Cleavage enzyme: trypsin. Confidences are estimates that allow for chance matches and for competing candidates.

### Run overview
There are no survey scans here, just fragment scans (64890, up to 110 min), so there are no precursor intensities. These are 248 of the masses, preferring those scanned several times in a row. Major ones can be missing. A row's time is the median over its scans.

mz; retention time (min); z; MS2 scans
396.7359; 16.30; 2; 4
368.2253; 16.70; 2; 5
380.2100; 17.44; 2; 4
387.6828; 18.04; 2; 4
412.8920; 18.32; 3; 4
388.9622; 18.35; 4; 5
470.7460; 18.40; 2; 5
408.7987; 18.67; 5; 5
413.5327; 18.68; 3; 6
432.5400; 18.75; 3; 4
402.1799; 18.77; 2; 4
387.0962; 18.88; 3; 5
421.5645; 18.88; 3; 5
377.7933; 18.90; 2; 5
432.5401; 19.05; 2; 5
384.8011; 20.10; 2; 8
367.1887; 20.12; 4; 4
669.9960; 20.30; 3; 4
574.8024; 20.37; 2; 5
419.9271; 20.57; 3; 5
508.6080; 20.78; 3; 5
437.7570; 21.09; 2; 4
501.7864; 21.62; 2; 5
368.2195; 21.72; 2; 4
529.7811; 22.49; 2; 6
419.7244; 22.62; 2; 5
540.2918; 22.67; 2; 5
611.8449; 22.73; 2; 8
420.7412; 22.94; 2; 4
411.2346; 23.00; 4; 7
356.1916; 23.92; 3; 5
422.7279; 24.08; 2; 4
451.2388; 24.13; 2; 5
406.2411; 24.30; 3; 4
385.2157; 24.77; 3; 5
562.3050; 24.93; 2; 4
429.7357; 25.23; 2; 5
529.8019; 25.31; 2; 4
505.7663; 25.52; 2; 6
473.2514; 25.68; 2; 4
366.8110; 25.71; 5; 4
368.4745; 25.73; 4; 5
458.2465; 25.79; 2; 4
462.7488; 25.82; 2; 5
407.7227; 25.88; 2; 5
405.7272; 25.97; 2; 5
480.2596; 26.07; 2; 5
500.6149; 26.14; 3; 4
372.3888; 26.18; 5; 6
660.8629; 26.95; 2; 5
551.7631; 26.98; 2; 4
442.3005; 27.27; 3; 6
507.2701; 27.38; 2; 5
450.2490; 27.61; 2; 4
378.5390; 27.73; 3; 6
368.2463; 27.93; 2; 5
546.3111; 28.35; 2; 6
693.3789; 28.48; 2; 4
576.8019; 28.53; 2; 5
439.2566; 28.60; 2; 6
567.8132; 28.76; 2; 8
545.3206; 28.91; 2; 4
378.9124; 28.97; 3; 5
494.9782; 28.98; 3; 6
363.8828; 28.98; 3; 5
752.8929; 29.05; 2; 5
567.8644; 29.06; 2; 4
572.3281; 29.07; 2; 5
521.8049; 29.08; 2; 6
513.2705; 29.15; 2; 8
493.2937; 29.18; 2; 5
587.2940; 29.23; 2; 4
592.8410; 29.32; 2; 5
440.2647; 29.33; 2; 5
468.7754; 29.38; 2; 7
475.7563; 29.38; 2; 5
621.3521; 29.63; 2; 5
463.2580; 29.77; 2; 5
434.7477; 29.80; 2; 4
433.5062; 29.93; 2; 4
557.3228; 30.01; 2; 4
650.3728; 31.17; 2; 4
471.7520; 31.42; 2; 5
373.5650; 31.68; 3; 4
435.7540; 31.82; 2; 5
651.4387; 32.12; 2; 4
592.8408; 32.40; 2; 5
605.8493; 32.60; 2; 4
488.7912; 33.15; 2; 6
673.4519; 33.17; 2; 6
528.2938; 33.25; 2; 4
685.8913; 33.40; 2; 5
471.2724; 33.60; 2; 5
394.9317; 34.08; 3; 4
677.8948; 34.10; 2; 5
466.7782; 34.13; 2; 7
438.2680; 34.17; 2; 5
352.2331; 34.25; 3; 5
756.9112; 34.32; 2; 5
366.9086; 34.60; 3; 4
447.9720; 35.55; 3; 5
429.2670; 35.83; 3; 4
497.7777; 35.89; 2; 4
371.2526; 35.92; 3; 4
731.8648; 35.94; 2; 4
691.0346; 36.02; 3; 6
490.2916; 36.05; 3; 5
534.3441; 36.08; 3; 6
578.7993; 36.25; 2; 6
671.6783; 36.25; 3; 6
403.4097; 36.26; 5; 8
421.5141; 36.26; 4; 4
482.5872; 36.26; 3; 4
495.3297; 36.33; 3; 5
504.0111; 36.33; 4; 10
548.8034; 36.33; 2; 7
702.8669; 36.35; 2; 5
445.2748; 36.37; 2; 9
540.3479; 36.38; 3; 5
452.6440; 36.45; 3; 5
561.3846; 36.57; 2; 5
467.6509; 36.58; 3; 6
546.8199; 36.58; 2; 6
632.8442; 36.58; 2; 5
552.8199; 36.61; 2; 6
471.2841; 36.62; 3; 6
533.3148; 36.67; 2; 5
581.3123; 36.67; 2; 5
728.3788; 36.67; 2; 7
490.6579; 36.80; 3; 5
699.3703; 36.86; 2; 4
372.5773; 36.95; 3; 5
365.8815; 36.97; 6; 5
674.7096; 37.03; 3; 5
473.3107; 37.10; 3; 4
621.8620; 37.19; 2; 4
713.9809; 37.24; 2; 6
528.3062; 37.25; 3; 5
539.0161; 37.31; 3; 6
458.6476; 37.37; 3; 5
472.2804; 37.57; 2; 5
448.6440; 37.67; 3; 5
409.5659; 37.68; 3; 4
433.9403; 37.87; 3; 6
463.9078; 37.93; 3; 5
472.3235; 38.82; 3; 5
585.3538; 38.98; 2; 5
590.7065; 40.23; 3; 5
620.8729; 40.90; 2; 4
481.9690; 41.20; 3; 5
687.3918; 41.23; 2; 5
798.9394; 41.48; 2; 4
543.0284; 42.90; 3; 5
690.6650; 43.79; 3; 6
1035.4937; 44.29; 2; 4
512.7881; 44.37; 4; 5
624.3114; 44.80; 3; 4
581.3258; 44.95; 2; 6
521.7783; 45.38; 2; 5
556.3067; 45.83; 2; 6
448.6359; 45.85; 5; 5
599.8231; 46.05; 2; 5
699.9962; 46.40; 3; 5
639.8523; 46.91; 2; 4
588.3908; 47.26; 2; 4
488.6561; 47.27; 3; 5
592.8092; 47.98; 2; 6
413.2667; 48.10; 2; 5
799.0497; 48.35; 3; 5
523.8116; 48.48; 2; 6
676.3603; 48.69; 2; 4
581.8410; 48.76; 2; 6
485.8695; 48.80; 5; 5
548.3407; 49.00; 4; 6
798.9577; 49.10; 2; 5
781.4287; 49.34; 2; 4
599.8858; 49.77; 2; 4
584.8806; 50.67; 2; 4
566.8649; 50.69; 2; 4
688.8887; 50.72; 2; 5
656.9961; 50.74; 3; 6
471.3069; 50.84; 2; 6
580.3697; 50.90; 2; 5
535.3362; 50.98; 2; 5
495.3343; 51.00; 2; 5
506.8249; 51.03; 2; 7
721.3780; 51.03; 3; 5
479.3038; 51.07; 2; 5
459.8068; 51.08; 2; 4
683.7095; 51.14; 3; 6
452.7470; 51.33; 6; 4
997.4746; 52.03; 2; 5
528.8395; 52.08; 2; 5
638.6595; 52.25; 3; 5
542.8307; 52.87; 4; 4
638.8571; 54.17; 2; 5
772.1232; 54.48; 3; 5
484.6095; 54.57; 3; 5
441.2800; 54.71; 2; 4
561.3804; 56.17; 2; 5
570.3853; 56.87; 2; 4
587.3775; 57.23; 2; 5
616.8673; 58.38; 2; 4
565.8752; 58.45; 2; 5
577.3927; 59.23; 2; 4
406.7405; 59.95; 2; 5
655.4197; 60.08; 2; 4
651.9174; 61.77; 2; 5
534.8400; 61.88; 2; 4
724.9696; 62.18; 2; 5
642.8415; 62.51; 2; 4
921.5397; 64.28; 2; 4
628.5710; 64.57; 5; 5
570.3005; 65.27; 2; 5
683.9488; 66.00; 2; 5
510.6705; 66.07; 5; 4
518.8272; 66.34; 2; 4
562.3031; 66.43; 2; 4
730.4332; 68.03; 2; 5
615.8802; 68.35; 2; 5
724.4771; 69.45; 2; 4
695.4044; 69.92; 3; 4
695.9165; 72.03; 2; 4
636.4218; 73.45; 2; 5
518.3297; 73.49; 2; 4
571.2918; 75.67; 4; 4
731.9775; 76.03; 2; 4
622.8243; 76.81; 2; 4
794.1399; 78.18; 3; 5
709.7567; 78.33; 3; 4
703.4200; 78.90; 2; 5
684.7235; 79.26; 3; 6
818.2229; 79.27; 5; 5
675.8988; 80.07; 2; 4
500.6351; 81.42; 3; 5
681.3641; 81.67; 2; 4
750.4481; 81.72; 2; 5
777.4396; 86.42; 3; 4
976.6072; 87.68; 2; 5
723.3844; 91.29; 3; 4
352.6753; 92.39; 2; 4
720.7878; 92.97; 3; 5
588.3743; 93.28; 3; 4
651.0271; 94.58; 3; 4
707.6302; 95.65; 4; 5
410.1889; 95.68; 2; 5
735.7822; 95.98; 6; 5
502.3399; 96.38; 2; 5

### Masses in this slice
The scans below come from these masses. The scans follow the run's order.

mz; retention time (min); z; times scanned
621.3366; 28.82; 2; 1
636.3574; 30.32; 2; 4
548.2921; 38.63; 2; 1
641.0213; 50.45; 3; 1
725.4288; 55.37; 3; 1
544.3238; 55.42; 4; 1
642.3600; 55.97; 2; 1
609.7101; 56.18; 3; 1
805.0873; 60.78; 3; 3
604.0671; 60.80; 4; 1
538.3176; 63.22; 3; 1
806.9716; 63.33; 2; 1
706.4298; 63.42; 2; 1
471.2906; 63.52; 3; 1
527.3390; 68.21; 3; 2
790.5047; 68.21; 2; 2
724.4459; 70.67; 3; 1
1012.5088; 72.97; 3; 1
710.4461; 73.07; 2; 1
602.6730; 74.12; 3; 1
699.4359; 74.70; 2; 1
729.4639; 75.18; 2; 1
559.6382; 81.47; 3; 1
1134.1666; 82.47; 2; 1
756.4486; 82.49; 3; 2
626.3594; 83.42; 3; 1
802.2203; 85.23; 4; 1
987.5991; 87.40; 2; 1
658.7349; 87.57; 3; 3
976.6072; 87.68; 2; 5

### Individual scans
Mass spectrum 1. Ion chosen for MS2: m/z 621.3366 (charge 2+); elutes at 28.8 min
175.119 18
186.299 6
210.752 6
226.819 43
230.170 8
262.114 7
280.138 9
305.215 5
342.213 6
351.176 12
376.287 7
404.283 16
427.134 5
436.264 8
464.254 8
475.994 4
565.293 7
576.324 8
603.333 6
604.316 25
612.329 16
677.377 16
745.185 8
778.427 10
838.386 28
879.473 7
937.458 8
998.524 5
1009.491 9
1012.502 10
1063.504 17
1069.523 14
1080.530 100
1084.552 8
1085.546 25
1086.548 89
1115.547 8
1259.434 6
Peak assignments: {"175.119": "y1", "565.293": "y5", "838.386": "y8", "404.283": "b1", "677.377": "b4", "778.427": "b5", "879.473": "b6", "376.287": "a1", "612.329": "p-H2O++", "305.215": "cleaved tag"}
Likeliest peptide: [TMTpro]-VGSETTSTR (prob. 0.99)

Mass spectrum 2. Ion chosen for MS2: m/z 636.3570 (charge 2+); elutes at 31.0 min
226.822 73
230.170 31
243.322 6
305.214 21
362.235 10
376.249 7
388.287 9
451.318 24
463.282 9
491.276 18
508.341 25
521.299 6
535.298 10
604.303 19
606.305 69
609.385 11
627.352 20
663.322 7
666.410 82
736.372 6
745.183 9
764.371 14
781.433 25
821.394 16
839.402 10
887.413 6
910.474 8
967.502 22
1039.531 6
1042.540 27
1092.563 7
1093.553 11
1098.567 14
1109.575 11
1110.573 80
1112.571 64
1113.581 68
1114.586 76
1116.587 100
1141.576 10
Peak assignments: {"451.318": "y1", "508.341": "y2", "609.385": "y3", "666.410": "y4", "781.433": "y5", "910.474": "y6", "362.235": "b1", "491.276": "b2", "606.305": "b3", "663.322": "b4", "764.371": "b5", "821.394": "b6", "463.282": "a2", "736.372": "a5", "627.352": "p-H2O++", "305.214": "cleaved tag"}
Likeliest peptide: [TMTpro]-GEN[Deamidated]GTGK[TMTpro] (prob. 0.99)

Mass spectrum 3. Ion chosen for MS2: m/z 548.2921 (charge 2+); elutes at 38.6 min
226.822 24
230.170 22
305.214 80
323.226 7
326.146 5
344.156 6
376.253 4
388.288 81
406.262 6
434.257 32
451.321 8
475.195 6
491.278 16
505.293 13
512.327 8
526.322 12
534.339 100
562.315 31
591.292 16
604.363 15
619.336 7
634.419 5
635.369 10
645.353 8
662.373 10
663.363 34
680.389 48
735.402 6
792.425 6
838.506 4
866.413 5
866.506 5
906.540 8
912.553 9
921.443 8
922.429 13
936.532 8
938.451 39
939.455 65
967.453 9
Peak assignments: {"591.292": "y5", "376.253": "b1", "505.293": "b2", "604.363": "b3", "735.402": "b4", "792.425": "b5", "344.156": "y3-NH3", "475.195": "y4-NH3", "305.214": "cleaved tag"}
Likeliest peptide: [TMTpro]-AEVMGER (prob. 0.90)

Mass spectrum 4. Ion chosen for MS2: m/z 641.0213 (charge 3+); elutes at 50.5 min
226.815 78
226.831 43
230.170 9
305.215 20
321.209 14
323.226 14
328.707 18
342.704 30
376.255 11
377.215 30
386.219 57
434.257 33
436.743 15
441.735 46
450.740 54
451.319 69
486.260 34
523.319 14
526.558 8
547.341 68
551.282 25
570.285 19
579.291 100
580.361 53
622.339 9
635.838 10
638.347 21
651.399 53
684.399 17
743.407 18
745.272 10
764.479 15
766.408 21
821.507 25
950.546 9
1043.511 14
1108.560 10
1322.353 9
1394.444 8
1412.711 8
Peak assignments: {"451.319": "y1", "580.361": "y2", "651.399": "y3", "764.479": "y4", "821.507": "y5", "950.546": "y6", "434.257": "b1", "547.341": "b2", "684.399": "b3", "342.704": "b3++", "386.219": "b4++", "450.740": "b5++", "486.260": "b6++", "579.291": "b8++", "635.838": "b9++", "377.215": "b4-H2O++", "441.735": "b5-H2O++", "570.285": "b8-H2O++", "305.215": "cleaved tag"}
Likeliest peptide: [TMTpro]-ELHSEAEGLAEK[TMTpro] (prob. 0.99)

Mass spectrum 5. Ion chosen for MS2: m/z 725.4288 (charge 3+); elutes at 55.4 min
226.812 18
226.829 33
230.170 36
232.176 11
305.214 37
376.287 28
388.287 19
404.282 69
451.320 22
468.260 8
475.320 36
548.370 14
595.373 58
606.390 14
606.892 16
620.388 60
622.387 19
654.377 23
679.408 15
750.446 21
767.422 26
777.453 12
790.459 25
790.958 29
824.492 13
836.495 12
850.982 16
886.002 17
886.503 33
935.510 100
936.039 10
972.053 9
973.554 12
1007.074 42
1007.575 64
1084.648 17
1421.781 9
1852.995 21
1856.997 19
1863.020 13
Peak assignments: {"451.320": "y1", "595.373": "y3", "767.422": "y5", "935.510": "y7", "468.260": "y7++", "886.002": "y13++", "404.282": "b1", "475.320": "b2", "622.387": "b3", "679.408": "b4", "750.446": "b5", "620.388": "b7++", "790.459": "b11++", "376.287": "a1", "305.214": "cleaved tag", "790.958": "b11++ 13C", "886.503": "y13++ 13C"}
Likeliest peptide: [TMTpro]-VAFGAGK[TMTpro]PAGDGSK[TMTpro] (prob. 0.99)

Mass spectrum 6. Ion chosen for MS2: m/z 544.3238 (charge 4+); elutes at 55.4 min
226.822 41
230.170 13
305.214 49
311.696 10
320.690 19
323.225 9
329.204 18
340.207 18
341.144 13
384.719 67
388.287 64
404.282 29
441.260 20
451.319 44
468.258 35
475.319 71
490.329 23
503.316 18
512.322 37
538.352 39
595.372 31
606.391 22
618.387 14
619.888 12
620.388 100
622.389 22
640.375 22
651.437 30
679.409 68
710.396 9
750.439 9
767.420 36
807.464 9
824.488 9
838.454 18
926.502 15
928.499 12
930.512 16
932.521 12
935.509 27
The same neutral mass as scan 5, in a different charge state and at about the same time. Recurring here: that scan's b4, b5, b7++, y1, y3, y5, y7 and y7++.
Peak assignments: {"451.319": "y1", "538.352": "y2", "595.372": "y3", "710.396": "y4", "767.420": "y5", "838.454": "y6", "935.509": "y7", "468.258": "y7++", "404.282": "b1", "475.319": "b2", "622.389": "b3", "679.409": "b4", "750.439": "b5", "807.464": "b6", "620.388": "b7++", "341.144": "int PAGD", "490.329": "int GK[TMTpro]", "618.387": "int GAGK[TMTpro]", "305.214": "cleaved tag"}
Likeliest peptide: [TMTpro]-VAFGAGK[TMTpro]PAGDGSK[TMTpro] (prob. 0.99)

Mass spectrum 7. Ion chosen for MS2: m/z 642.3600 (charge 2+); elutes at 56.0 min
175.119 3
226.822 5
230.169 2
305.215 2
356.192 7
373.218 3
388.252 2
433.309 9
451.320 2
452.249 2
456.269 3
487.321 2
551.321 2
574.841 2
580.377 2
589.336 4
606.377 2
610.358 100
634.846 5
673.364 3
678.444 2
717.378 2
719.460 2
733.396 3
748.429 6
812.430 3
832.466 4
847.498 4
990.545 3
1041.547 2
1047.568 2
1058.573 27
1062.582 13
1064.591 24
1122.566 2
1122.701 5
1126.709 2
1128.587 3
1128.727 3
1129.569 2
Peak assignments: {"175.119": "y1", "373.218": "y3", "733.396": "y6", "832.466": "y7", "452.249": "b1", "551.321": "b2", "812.430": "b4", "356.192": "y3-NH3", "487.321": "b2-CH4SO", "748.429": "b4-CH4SO", "847.498": "b5-CH4SO", "990.545": "b6-H2O", "610.358": "p-CH4SO++", "305.215": "cleaved tag"}
Likeliest peptide: [TMTpro]-M[Oxidation]VFNVPTR (prob. 0.90)

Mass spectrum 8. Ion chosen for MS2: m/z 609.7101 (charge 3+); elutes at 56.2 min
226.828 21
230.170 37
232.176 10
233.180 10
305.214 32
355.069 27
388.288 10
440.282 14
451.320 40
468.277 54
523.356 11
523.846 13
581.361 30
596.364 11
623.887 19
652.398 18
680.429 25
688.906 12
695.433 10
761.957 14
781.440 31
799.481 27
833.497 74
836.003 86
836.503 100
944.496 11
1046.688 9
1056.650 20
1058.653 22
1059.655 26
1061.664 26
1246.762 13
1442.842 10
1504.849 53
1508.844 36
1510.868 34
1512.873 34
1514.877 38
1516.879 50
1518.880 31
Peak assignments: {"451.320": "y1", "1046.688": "y3", "523.846": "y3++", "1246.762": "y5", "623.887": "y5++", "680.429": "y6++", "468.277": "b1", "581.361": "b2", "652.398": "b3", "781.440": "b4", "944.496": "b5", "688.906": "b6++", "440.282": "a1", "305.214": "cleaved tag"}
Likeliest peptide: [TMTpro]-YIAEYK[TMTpro]K[TMTpro] (prob. 0.99)

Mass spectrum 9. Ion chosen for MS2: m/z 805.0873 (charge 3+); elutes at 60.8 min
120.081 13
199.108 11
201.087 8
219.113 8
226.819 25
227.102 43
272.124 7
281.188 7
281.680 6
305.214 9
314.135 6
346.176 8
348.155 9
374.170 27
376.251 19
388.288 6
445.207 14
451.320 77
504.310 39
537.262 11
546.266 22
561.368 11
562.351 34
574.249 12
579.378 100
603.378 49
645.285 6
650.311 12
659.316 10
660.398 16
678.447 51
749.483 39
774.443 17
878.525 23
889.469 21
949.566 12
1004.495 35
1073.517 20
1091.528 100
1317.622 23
Peak assignments: {"451.320": "y1", "579.378": "y2", "678.447": "y3", "749.483": "y4", "878.525": "y5", "949.566": "y6", "376.251": "b1", "504.310": "b2", "603.378": "b3", "660.398": "b4", "774.443": "b5", "889.469": "b6", "1004.495": "b7", "1091.528": "b8", "1317.622": "b10", "561.368": "y2-H2O", "562.351": "y2-NH3", "281.680": "y2-NH3++", "1073.517": "b8-H2O", "199.108": "int PE-CO", "201.087": "int AE", "219.113": "int FA", "227.102": "int PE", "272.124": "int AEA", "314.135": "int SPE", "348.155": "int EFA", "374.170": "int PEF", "445.207": "int PEFA", "574.249": "int PEFAE", "645.285": "int PEFAEA", "120.081": "F immonium", "305.214": "cleaved tag"}
Likeliest peptide: [TMTpro]-AQVGNDDSPEFAEAVQK[TMTpro] (prob. 0.99)

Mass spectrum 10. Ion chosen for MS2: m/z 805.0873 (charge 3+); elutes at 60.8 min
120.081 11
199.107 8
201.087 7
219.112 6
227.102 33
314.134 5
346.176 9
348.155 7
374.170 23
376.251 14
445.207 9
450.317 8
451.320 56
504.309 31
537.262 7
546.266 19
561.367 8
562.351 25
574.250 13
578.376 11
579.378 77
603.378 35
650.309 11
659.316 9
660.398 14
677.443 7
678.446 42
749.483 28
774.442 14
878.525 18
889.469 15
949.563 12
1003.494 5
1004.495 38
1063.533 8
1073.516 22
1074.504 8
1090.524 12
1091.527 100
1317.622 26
The same precursor as scan 9 and at about the same time. The peaks in common include scan 9's b8, b10, y1, y2, y3, y4, y5 and y6.
Peak assignments: {"451.320": "y1", "579.378": "y2", "678.446": "y3", "749.483": "y4", "878.525": "y5", "949.563": "y6", "376.251": "b1", "504.309": "b2", "603.378": "b3", "660.398": "b4", "774.442": "b5", "889.469": "b6", "1004.495": "b7", "1091.527": "b8", "1317.622": "b10", "561.367": "y2-H2O", "562.351": "y2-NH3", "1073.516": "b8-H2O", "1074.504": "b8-NH3", "1063.533": "a8", "199.107": "int PE-CO", "201.087": "int AE", "219.112": "int FA", "227.102": "int PE", "314.134": "int SPE", "348.155": "int EFA", "374.170": "int PEF", "445.207": "int PEFA", "574.250": "int PEFAE", "120.081": "F immonium"}
Likeliest peptide: [TMTpro]-AQVGNDDSPEFAEAVQK[TMTpro] (prob. 0.99)

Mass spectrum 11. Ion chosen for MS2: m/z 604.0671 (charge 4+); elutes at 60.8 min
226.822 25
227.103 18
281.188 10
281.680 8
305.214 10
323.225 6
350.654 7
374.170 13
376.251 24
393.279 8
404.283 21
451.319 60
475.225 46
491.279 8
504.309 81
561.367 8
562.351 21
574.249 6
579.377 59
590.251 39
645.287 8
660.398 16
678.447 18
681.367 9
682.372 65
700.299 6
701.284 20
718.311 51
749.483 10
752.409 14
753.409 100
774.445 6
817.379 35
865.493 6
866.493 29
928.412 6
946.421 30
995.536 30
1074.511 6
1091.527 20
The same neutral mass as scan 9, at another charge and at about the same time. The peaks in common include scan 9's b2, b4, b5, b8, y1, y2, y3 and y4.
Peak assignments: {"451.319": "y1", "579.377": "y2", "678.447": "y3", "749.483": "y4", "376.251": "b1", "504.309": "b2", "660.398": "b4", "774.445": "b5", "1091.527": "b8", "561.367": "y2-H2O", "562.351": "y2-NH3", "281.680": "y2-NH3++", "1074.511": "b8-NH3", "374.170": "int PEF", "574.249": "int PEFAE", "645.287": "int PEFAEA", "305.214": "cleaved tag"}
Likeliest peptide: [TMTpro]-AQVGNDDSPEFAEAVQK[TMTpro] (prob. 0.99)

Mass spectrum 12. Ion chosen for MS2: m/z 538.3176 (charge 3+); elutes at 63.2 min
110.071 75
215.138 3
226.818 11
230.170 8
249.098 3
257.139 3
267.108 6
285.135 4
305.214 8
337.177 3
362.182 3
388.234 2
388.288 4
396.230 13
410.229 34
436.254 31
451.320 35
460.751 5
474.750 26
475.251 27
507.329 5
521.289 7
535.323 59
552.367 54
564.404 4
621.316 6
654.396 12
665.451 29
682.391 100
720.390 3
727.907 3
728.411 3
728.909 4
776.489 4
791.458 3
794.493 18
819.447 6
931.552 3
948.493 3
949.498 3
Peak assignments: {"451.320": "y1", "552.367": "y2", "665.451": "y3", "794.493": "y4", "931.552": "y5", "436.254": "b1", "535.323": "b2", "682.391": "b3", "819.447": "b4", "410.229": "b4++", "948.493": "b5", "474.750": "b5++", "776.489": "y4-H2O", "507.329": "a2", "654.396": "a3", "791.458": "a4", "215.138": "int IT", "249.098": "int HE-H2O", "257.139": "int FH-CO", "267.108": "int HE", "285.135": "int FH", "110.071": "H immonium", "305.214": "cleaved tag", "475.251": "b5++ 13C", "949.498": "b5 13C"}
Likeliest peptide: [TMTpro]-MVFHEITK[TMTpro] (prob. 0.99)

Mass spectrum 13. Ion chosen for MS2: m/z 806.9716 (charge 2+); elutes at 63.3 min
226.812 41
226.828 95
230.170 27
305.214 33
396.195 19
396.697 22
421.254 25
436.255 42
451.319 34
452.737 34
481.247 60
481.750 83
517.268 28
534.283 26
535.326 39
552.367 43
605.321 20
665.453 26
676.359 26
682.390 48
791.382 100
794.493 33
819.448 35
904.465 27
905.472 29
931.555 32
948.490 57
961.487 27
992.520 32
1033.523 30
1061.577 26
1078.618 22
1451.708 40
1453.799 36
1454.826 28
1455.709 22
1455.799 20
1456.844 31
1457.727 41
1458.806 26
Same neutral mass as scan 12, at another charge and at about the same time. Shared peaks include that scan's b3, b4, b5, y1, y2, y3, y4 and y5.
Peak assignments: {"451.319": "y1", "552.367": "y2", "665.453": "y3", "794.493": "y4", "931.555": "y5", "1078.618": "y6", "436.255": "b1", "535.326": "b2", "682.390": "b3", "819.448": "b4", "948.490": "b5", "1061.577": "b6", "305.214": "cleaved tag"}
Likeliest peptide: [TMTpro]-MVFHEITK[TMTpro] (prob. 0.99)

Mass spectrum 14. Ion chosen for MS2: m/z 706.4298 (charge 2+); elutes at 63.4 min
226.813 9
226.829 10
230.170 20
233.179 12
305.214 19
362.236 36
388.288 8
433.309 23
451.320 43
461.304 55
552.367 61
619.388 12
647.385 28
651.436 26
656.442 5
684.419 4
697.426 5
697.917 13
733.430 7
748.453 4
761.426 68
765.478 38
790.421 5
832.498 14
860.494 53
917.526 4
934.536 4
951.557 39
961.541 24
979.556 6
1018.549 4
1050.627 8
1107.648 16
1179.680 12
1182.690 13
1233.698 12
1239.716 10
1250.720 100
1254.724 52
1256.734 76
Peak assignments: {"451.320": "y1", "552.367": "y2", "651.436": "y3", "765.478": "y4", "951.557": "y5", "1050.627": "y6", "362.236": "b1", "461.304": "b2", "647.385": "b3", "761.426": "b4", "860.494": "b5", "961.541": "b6", "748.453": "y4-NH3", "934.536": "y5-NH3", "433.309": "a2", "619.388": "a3", "733.430": "a4", "832.498": "a5", "697.426": "p-H2O++", "697.917": "p-NH3++", "305.214": "cleaved tag"}
Likeliest peptide: [TMTpro]-GVWNVTK[TMTpro] (prob. 0.99)

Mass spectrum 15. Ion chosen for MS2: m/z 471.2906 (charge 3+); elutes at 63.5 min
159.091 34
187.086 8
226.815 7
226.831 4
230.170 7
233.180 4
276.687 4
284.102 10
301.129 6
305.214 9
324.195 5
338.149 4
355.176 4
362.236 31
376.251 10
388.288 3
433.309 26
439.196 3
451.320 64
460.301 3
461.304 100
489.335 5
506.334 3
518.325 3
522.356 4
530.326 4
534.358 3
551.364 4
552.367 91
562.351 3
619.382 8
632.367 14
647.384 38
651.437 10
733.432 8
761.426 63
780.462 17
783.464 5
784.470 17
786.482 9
Same neutral mass as scan 14, at another charge and at about the same time. Recurring here: that scan's b1, b2, b3, b4, y1, y2 and y3.
Peak assignments: {"451.320": "y1", "552.367": "y2", "276.687": "y2++", "651.437": "y3", "362.236": "b1", "461.304": "b2", "647.384": "b3", "761.426": "b4", "534.358": "y2-H2O", "433.309": "a2", "733.432": "a4", "301.129": "int WN", "159.091": "W immonium", "305.214": "cleaved tag"}
Likeliest peptide: [TMTpro]-GVWNVTK[TMTpro] (prob. 0.99)

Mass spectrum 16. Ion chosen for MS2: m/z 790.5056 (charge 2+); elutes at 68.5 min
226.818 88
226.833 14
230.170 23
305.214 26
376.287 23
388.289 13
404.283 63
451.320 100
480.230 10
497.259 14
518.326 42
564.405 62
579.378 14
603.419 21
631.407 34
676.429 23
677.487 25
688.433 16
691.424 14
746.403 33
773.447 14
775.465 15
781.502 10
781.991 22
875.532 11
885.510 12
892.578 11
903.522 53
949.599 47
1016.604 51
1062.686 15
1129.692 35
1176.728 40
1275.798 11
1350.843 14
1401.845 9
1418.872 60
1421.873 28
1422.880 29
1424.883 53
Peak assignments: {"451.320": "y1", "564.405": "y2", "677.487": "y3", "892.578": "y5", "949.599": "y6", "1062.686": "y7", "1176.728": "y8", "404.283": "b1", "518.326": "b2", "631.407": "b3", "688.433": "b4", "775.465": "b5", "903.522": "b6", "1016.604": "b7", "1129.692": "b8", "885.510": "b6-H2O", "376.287": "a1", "603.419": "a3", "875.532": "a6", "781.502": "p-H2O++", "781.991": "p-NH3++", "305.214": "cleaved tag"}
Likeliest peptide: [TMTpro]-VNIGSQIIK[TMTpro] (prob. 0.99)

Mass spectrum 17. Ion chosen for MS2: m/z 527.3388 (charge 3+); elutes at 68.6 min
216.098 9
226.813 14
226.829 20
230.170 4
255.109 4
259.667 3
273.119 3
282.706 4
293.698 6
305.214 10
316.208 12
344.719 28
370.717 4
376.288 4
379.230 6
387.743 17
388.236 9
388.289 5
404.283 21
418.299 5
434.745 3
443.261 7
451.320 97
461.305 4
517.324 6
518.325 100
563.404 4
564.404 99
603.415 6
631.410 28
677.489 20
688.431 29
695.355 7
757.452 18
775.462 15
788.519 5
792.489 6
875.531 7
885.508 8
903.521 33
Same neutral mass as scan 16, at another charge and at about the same time. The peaks in common include scan 16's b2, b3, b4, b5, b6, y1, y2 and y3.
Peak assignments: {"451.320": "y1", "564.404": "y2", "282.706": "y2++", "677.489": "y3", "404.283": "b1", "518.325": "b2", "631.410": "b3", "688.431": "b4", "775.462": "b5", "903.521": "b6", "788.519": "y4-NH3", "757.452": "b5-H2O", "885.508": "b6-H2O", "376.288": "a1", "603.415": "a3", "875.531": "a6", "216.098": "int SQ", "255.109": "int GSQ-H2O", "273.119": "int GSQ", "305.214": "cleaved tag"}
Likeliest peptide: [TMTpro]-VNIGSQIIK[TMTpro] (prob. 0.99)

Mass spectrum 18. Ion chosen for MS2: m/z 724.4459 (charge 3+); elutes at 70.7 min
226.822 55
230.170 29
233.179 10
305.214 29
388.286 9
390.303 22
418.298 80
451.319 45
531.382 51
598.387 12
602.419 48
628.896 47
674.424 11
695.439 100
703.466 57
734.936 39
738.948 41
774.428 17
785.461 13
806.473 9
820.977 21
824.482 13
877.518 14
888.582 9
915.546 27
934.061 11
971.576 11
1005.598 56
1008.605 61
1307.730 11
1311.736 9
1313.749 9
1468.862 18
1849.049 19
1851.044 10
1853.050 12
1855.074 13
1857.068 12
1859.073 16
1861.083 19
Peak assignments: {"451.319": "y1", "598.387": "y2", "695.439": "y3", "824.482": "y4", "628.896": "y5++", "1468.862": "y7", "734.936": "y7++", "785.461": "y8++", "820.977": "y9++", "877.518": "y10++", "418.298": "b1", "531.382": "b2", "602.419": "b3", "703.466": "b4", "915.546": "b6", "674.424": "b7++", "738.948": "b8++", "806.473": "y4-H2O", "390.303": "a1", "774.428": "int PDK[TMTpro]E", "305.214": "cleaved tag"}
Likeliest peptide: [TMTpro]-LIATPDK[TMTpro]EPFK[TMTpro] (prob. 0.99)

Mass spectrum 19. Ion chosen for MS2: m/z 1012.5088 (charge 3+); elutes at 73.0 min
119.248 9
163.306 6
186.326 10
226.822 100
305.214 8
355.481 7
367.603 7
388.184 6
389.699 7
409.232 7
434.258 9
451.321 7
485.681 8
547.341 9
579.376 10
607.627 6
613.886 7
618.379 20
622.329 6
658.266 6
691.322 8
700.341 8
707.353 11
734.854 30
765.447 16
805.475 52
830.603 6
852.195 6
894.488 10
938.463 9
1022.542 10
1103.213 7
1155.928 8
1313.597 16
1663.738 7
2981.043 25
Peak assignments: {"451.321": "y1", "579.376": "y2", "805.475": "y4", "434.258": "b1", "547.341": "b2", "618.379": "b3", "765.447": "b4", "894.488": "b5", "1022.542": "b6", "305.214": "cleaved tag"}
Likeliest peptide: [TMTpro]-ELAFEQM[Oxidation]NNAEYIEVEPEQK[TMTpro] (prob. 0.90)

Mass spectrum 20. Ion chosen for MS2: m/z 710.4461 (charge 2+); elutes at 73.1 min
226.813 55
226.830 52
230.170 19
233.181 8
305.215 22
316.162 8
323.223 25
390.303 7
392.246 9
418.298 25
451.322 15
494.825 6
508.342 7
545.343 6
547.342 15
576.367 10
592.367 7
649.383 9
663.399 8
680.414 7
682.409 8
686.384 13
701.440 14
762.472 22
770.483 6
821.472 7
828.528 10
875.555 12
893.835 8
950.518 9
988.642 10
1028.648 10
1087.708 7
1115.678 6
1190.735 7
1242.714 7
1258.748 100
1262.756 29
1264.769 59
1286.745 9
Peak assignments: {"545.343": "y5", "828.528": "y8", "1028.648": "y10", "392.246": "b1", "592.367": "b3", "649.383": "b4", "762.472": "b5", "875.555": "b6", "988.642": "b7", "1087.708": "b8", "316.162": "y3-NH3", "701.440": "p-H2O++", "305.215": "cleaved tag"}
Likeliest peptide: [TMTpro]-STVGIILVTGR (prob. 0.99)

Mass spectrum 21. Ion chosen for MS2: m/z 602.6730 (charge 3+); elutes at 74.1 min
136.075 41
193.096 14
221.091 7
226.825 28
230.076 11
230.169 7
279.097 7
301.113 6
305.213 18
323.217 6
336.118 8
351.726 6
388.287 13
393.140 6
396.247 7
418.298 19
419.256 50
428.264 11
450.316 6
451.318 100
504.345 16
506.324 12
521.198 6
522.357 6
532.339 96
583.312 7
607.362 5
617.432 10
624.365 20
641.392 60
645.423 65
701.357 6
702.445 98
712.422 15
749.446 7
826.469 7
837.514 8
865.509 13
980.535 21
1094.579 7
Peak assignments: {"451.318": "y1", "641.392": "y2", "712.422": "y3", "826.469": "y4", "419.256": "b1", "532.339": "b2", "645.423": "b3", "702.445": "b4", "865.509": "b5", "980.535": "b6", "1094.579": "b7", "624.365": "y2-NH3", "504.345": "a2", "617.432": "a3", "837.514": "a5", "193.096": "int GY-CO", "221.091": "int GY", "230.076": "int DN", "279.097": "int YD", "301.113": "int DNA", "336.118": "int GYD", "393.140": "int YDN", "136.075": "Y immonium", "305.213": "cleaved tag"}
Likeliest peptide: [TMTpro]-NLLGYDNAW[Trp->Kynurenin]K[TMTpro] (prob. 0.90)

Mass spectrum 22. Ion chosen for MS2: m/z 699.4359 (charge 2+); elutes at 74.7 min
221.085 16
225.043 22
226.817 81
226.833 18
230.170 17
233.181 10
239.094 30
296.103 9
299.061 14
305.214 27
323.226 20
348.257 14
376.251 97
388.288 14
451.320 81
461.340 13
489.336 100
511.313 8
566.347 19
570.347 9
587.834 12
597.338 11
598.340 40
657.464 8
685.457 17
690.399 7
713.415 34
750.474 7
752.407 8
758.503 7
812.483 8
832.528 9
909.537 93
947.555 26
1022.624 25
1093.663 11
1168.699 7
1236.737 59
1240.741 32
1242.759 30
Peak assignments: {"451.320": "y1", "566.347": "y2", "713.415": "y3", "812.483": "y4", "909.537": "y5", "1022.624": "y6", "376.251": "b1", "489.336": "b2", "685.457": "b4", "832.528": "b5", "947.555": "b6", "348.257": "a1", "461.340": "a2", "657.464": "a4", "305.214": "cleaved tag"}
Likeliest peptide: [TMTpro]-ALPVFDK[TMTpro] (prob. 0.99)

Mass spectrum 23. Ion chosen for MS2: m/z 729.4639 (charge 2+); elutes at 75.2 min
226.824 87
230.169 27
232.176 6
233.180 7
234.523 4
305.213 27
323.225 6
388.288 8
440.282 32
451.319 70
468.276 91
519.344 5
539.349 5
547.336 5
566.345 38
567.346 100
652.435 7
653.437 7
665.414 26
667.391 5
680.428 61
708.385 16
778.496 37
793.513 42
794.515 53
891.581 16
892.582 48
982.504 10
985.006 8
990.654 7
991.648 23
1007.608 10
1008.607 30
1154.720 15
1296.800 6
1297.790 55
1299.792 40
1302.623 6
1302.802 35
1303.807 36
Peak assignments: {"451.319": "y1", "566.345": "y2", "665.414": "y3", "778.496": "y4", "891.581": "y5", "990.654": "y6", "468.276": "b1", "567.346": "b2", "680.428": "b3", "793.513": "b4", "892.582": "b5", "1007.608": "b6", "440.282": "a1", "539.349": "a2", "652.435": "a3", "305.213": "cleaved tag"}
Likeliest peptide: [TMTpro]-YVILVDK[TMTpro] (prob. 0.99)

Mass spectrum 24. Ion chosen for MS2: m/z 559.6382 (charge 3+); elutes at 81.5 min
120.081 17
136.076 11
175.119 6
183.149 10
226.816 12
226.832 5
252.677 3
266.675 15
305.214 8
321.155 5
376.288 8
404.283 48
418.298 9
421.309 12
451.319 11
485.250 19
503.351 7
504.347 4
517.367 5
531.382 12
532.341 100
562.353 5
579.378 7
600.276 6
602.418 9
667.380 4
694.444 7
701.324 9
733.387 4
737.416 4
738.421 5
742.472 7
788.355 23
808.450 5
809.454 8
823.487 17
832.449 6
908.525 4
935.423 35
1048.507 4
Peak assignments: {"175.119": "y1", "485.250": "y3", "600.276": "y4", "701.324": "y5", "788.355": "y6", "935.423": "y7", "1048.507": "y8", "404.283": "b1", "532.341": "b2", "742.472": "b4", "321.155": "y2-NH3", "376.288": "a1", "504.347": "a2", "120.081": "F immonium", "136.076": "Y immonium", "305.214": "cleaved tag"}
Likeliest peptide: [TMTpro]-VQPLFSTDFYR (prob. 0.99)

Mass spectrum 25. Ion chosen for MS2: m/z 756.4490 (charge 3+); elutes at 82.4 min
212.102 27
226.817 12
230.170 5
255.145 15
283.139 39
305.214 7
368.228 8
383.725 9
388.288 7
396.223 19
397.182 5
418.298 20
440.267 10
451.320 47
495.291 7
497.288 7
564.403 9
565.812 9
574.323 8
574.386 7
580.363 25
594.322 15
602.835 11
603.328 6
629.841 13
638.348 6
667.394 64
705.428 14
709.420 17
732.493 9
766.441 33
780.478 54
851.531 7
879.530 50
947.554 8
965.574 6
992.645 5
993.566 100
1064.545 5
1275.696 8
Peak assignments: {"451.320": "y1", "580.363": "y2", "667.394": "y3", "780.478": "y4", "418.298": "b1", "709.420": "b3", "766.441": "b4", "879.530": "b5", "993.566": "b6", "1275.696": "b10", "851.531": "a5", "965.574": "a6", "212.102": "int NP", "283.139": "int PGGA", "396.223": "int PGGAL", "495.291": "int PGGALV", "305.214": "cleaved tag"}
Likeliest peptide: [TMTpro]-IYQGLNPGGALVLSEK[TMTpro] (prob. 0.99)
Another precursor seems to contribute: [TMTpro]-IGVMIEVGASK[TMTpro]PEAVSNPALK[TMTpro], 4+, precursor 756.45. Ions: y2 564.403, b3 574.386, b4 705.428, y4 732.493, b6 947.554

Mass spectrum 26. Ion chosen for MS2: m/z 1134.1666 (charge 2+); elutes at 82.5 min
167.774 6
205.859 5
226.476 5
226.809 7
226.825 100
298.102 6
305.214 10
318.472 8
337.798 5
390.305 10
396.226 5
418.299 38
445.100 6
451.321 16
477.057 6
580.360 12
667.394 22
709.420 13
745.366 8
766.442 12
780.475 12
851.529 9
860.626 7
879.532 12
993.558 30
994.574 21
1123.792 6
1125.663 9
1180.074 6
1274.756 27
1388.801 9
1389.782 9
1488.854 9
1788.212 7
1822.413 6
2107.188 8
Same neutral mass as scan 25, at another charge and at about the same time. Shared peaks include that scan's b3, b4, b5, b6, y1, y2, y3 and y4.
Peak assignments: {"451.321": "y1", "580.360": "y2", "667.394": "y3", "780.475": "y4", "1274.756": "y10", "418.299": "b1", "709.420": "b3", "766.442": "b4", "879.532": "b5", "993.558": "b6", "1388.801": "b11", "390.305": "a1", "851.529": "a5", "1125.663": "p-NH3++", "396.226": "int PGGAL", "305.214": "cleaved tag"}
Likeliest peptide: [TMTpro]-IYQGLNPGGALVLSEK[TMTpro] (prob. 0.99)

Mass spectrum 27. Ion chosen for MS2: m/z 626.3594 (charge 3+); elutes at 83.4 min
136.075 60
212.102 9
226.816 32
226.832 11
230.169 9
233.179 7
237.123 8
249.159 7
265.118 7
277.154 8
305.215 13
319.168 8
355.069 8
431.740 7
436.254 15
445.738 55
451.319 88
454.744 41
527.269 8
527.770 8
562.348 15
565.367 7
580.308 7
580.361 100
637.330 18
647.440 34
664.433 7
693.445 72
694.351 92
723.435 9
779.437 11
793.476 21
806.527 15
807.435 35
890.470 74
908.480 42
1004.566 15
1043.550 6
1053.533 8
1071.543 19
Peak assignments: {"451.319": "y1", "580.361": "y2", "693.445": "y3", "806.527": "y4", "436.254": "b1", "580.308": "b3", "637.330": "b4", "694.351": "b5", "807.435": "b6", "908.480": "b7", "1071.543": "b8", "562.348": "y2-H2O", "890.470": "b7-H2O", "1053.533": "b8-H2O", "779.437": "a6", "1043.550": "a8", "237.123": "int TY-CO", "249.159": "int YL-CO", "265.118": "int TY", "277.154": "int YL", "136.075": "Y immonium", "305.215": "cleaved tag"}
Likeliest peptide: [TMTpro]-MSGGGITYLLEK[TMTpro] (prob. 0.99)

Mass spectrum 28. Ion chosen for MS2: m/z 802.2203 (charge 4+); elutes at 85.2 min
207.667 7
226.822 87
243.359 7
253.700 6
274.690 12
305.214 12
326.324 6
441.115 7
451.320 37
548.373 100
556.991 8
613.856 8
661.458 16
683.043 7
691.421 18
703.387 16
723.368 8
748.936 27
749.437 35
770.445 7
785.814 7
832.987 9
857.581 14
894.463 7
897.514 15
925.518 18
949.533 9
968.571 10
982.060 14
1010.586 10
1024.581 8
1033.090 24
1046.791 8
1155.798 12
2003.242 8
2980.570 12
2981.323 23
Peak assignments: {"451.320": "y1", "548.373": "y2", "274.690": "y2++", "661.458": "y3", "857.581": "y5", "723.368": "b4", "949.533": "b6", "691.421": "b7++", "748.936": "b8++", "832.987": "b10++", "925.518": "b12++", "982.060": "b13++", "305.214": "cleaved tag", "749.437": "b8++ 13C"}
Likeliest peptide: [TMTpro]-SMAELLK[TMTpro]DPAQGLTPTSPVIPK[TMTpro] (prob. 0.99)

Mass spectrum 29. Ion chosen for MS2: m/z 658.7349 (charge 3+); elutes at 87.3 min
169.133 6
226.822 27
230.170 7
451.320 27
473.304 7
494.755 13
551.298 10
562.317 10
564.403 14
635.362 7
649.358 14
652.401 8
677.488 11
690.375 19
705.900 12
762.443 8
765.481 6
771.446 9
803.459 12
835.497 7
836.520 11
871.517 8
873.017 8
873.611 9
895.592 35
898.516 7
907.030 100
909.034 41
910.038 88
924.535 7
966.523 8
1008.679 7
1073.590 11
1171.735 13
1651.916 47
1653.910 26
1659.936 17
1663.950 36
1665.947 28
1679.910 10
Peak assignments: none made
Likeliest peptide: unidentified

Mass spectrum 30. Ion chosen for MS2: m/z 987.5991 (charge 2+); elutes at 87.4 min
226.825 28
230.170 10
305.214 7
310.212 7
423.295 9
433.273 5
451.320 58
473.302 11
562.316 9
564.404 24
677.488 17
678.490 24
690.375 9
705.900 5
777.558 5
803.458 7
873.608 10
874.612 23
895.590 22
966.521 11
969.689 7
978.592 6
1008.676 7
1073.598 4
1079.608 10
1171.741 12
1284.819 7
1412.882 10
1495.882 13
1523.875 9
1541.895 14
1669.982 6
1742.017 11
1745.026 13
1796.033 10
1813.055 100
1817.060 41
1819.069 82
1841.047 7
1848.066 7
Peak assignments: none made
Likeliest peptide: no confident match

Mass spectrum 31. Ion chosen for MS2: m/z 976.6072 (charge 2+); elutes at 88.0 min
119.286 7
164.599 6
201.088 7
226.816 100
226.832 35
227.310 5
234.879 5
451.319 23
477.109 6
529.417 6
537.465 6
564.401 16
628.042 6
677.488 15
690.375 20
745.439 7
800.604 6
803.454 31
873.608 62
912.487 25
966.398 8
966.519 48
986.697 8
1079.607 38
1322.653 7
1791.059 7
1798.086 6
Peak assignments: {"451.319": "y1", "564.401": "y2", "677.488": "y3", "873.608": "y5", "986.697": "y6", "690.375": "b4", "803.454": "b5", "966.519": "b6", "1079.607": "b7", "201.088": "int AE"}
Likeliest peptide: [TMTpro]-GAEQIYIPVLIK[TMTpro] (prob. 0.99)

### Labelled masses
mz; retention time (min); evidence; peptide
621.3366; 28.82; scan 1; [TMTpro]-VGSETTSTR
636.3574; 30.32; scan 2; [TMTpro]-GEN[Deamidated]GTGK[TMTpro]
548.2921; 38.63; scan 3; [TMTpro]-AEVMGER
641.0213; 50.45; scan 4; [TMTpro]-ELHSEAEGLAEK[TMTpro]
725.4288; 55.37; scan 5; [TMTpro]-VAFGAGK[TMTpro]PAGDGSK[TMTpro]
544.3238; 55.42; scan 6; [TMTpro]-VAFGAGK[TMTpro]PAGDGSK[TMTpro]
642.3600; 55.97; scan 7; [TMTpro]-M[Oxidation]VFNVPTR
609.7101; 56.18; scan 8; [TMTpro]-YIAEYK[TMTpro]K[TMTpro]
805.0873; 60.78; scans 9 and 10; [TMTpro]-AQVGNDDSPEFAEAVQK[TMTpro]
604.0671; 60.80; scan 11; [TMTpro]-AQVGNDDSPEFAEAVQK[TMTpro]
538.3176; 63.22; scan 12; [TMTpro]-MVFHEITK[TMTpro]
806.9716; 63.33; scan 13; [TMTpro]-MVFHEITK[TMTpro]
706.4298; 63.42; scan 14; [TMTpro]-GVWNVTK[TMTpro]
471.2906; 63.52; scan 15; [TMTpro]-GVWNVTK[TMTpro]
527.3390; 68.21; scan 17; [TMTpro]-VNIGSQIIK[TMTpro]
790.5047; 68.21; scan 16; [TMTpro]-VNIGSQIIK[TMTpro]
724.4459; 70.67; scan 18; [TMTpro]-LIATPDK[TMTpro]EPFK[TMTpro]
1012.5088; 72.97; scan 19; [TMTpro]-ELAFEQM[Oxidation]NNAEYIEVEPEQK[TMTpro]
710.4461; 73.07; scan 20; [TMTpro]-STVGIILVTGR
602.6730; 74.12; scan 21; [TMTpro]-NLLGYDNAW[Trp->Kynurenin]K[TMTpro]
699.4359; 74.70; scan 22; [TMTpro]-ALPVFDK[TMTpro]
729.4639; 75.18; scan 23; [TMTpro]-YVILVDK[TMTpro]
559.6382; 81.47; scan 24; [TMTpro]-VQPLFSTDFYR
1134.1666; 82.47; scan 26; [TMTpro]-IYQGLNPGGALVLSEK[TMTpro]
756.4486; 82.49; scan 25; [TMTpro]-IYQGLNPGGALVLSEK[TMTpro]
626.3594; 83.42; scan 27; [TMTpro]-MSGGGITYLLEK[TMTpro]
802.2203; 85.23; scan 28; [TMTpro]-SMAELLK[TMTpro]DPAQGLTPTSPVIPK[TMTpro]
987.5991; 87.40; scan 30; unlabelled
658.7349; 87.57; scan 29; unlabelled
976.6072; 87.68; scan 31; [TMTpro]-GAEQIYIPVLIK[TMTpro]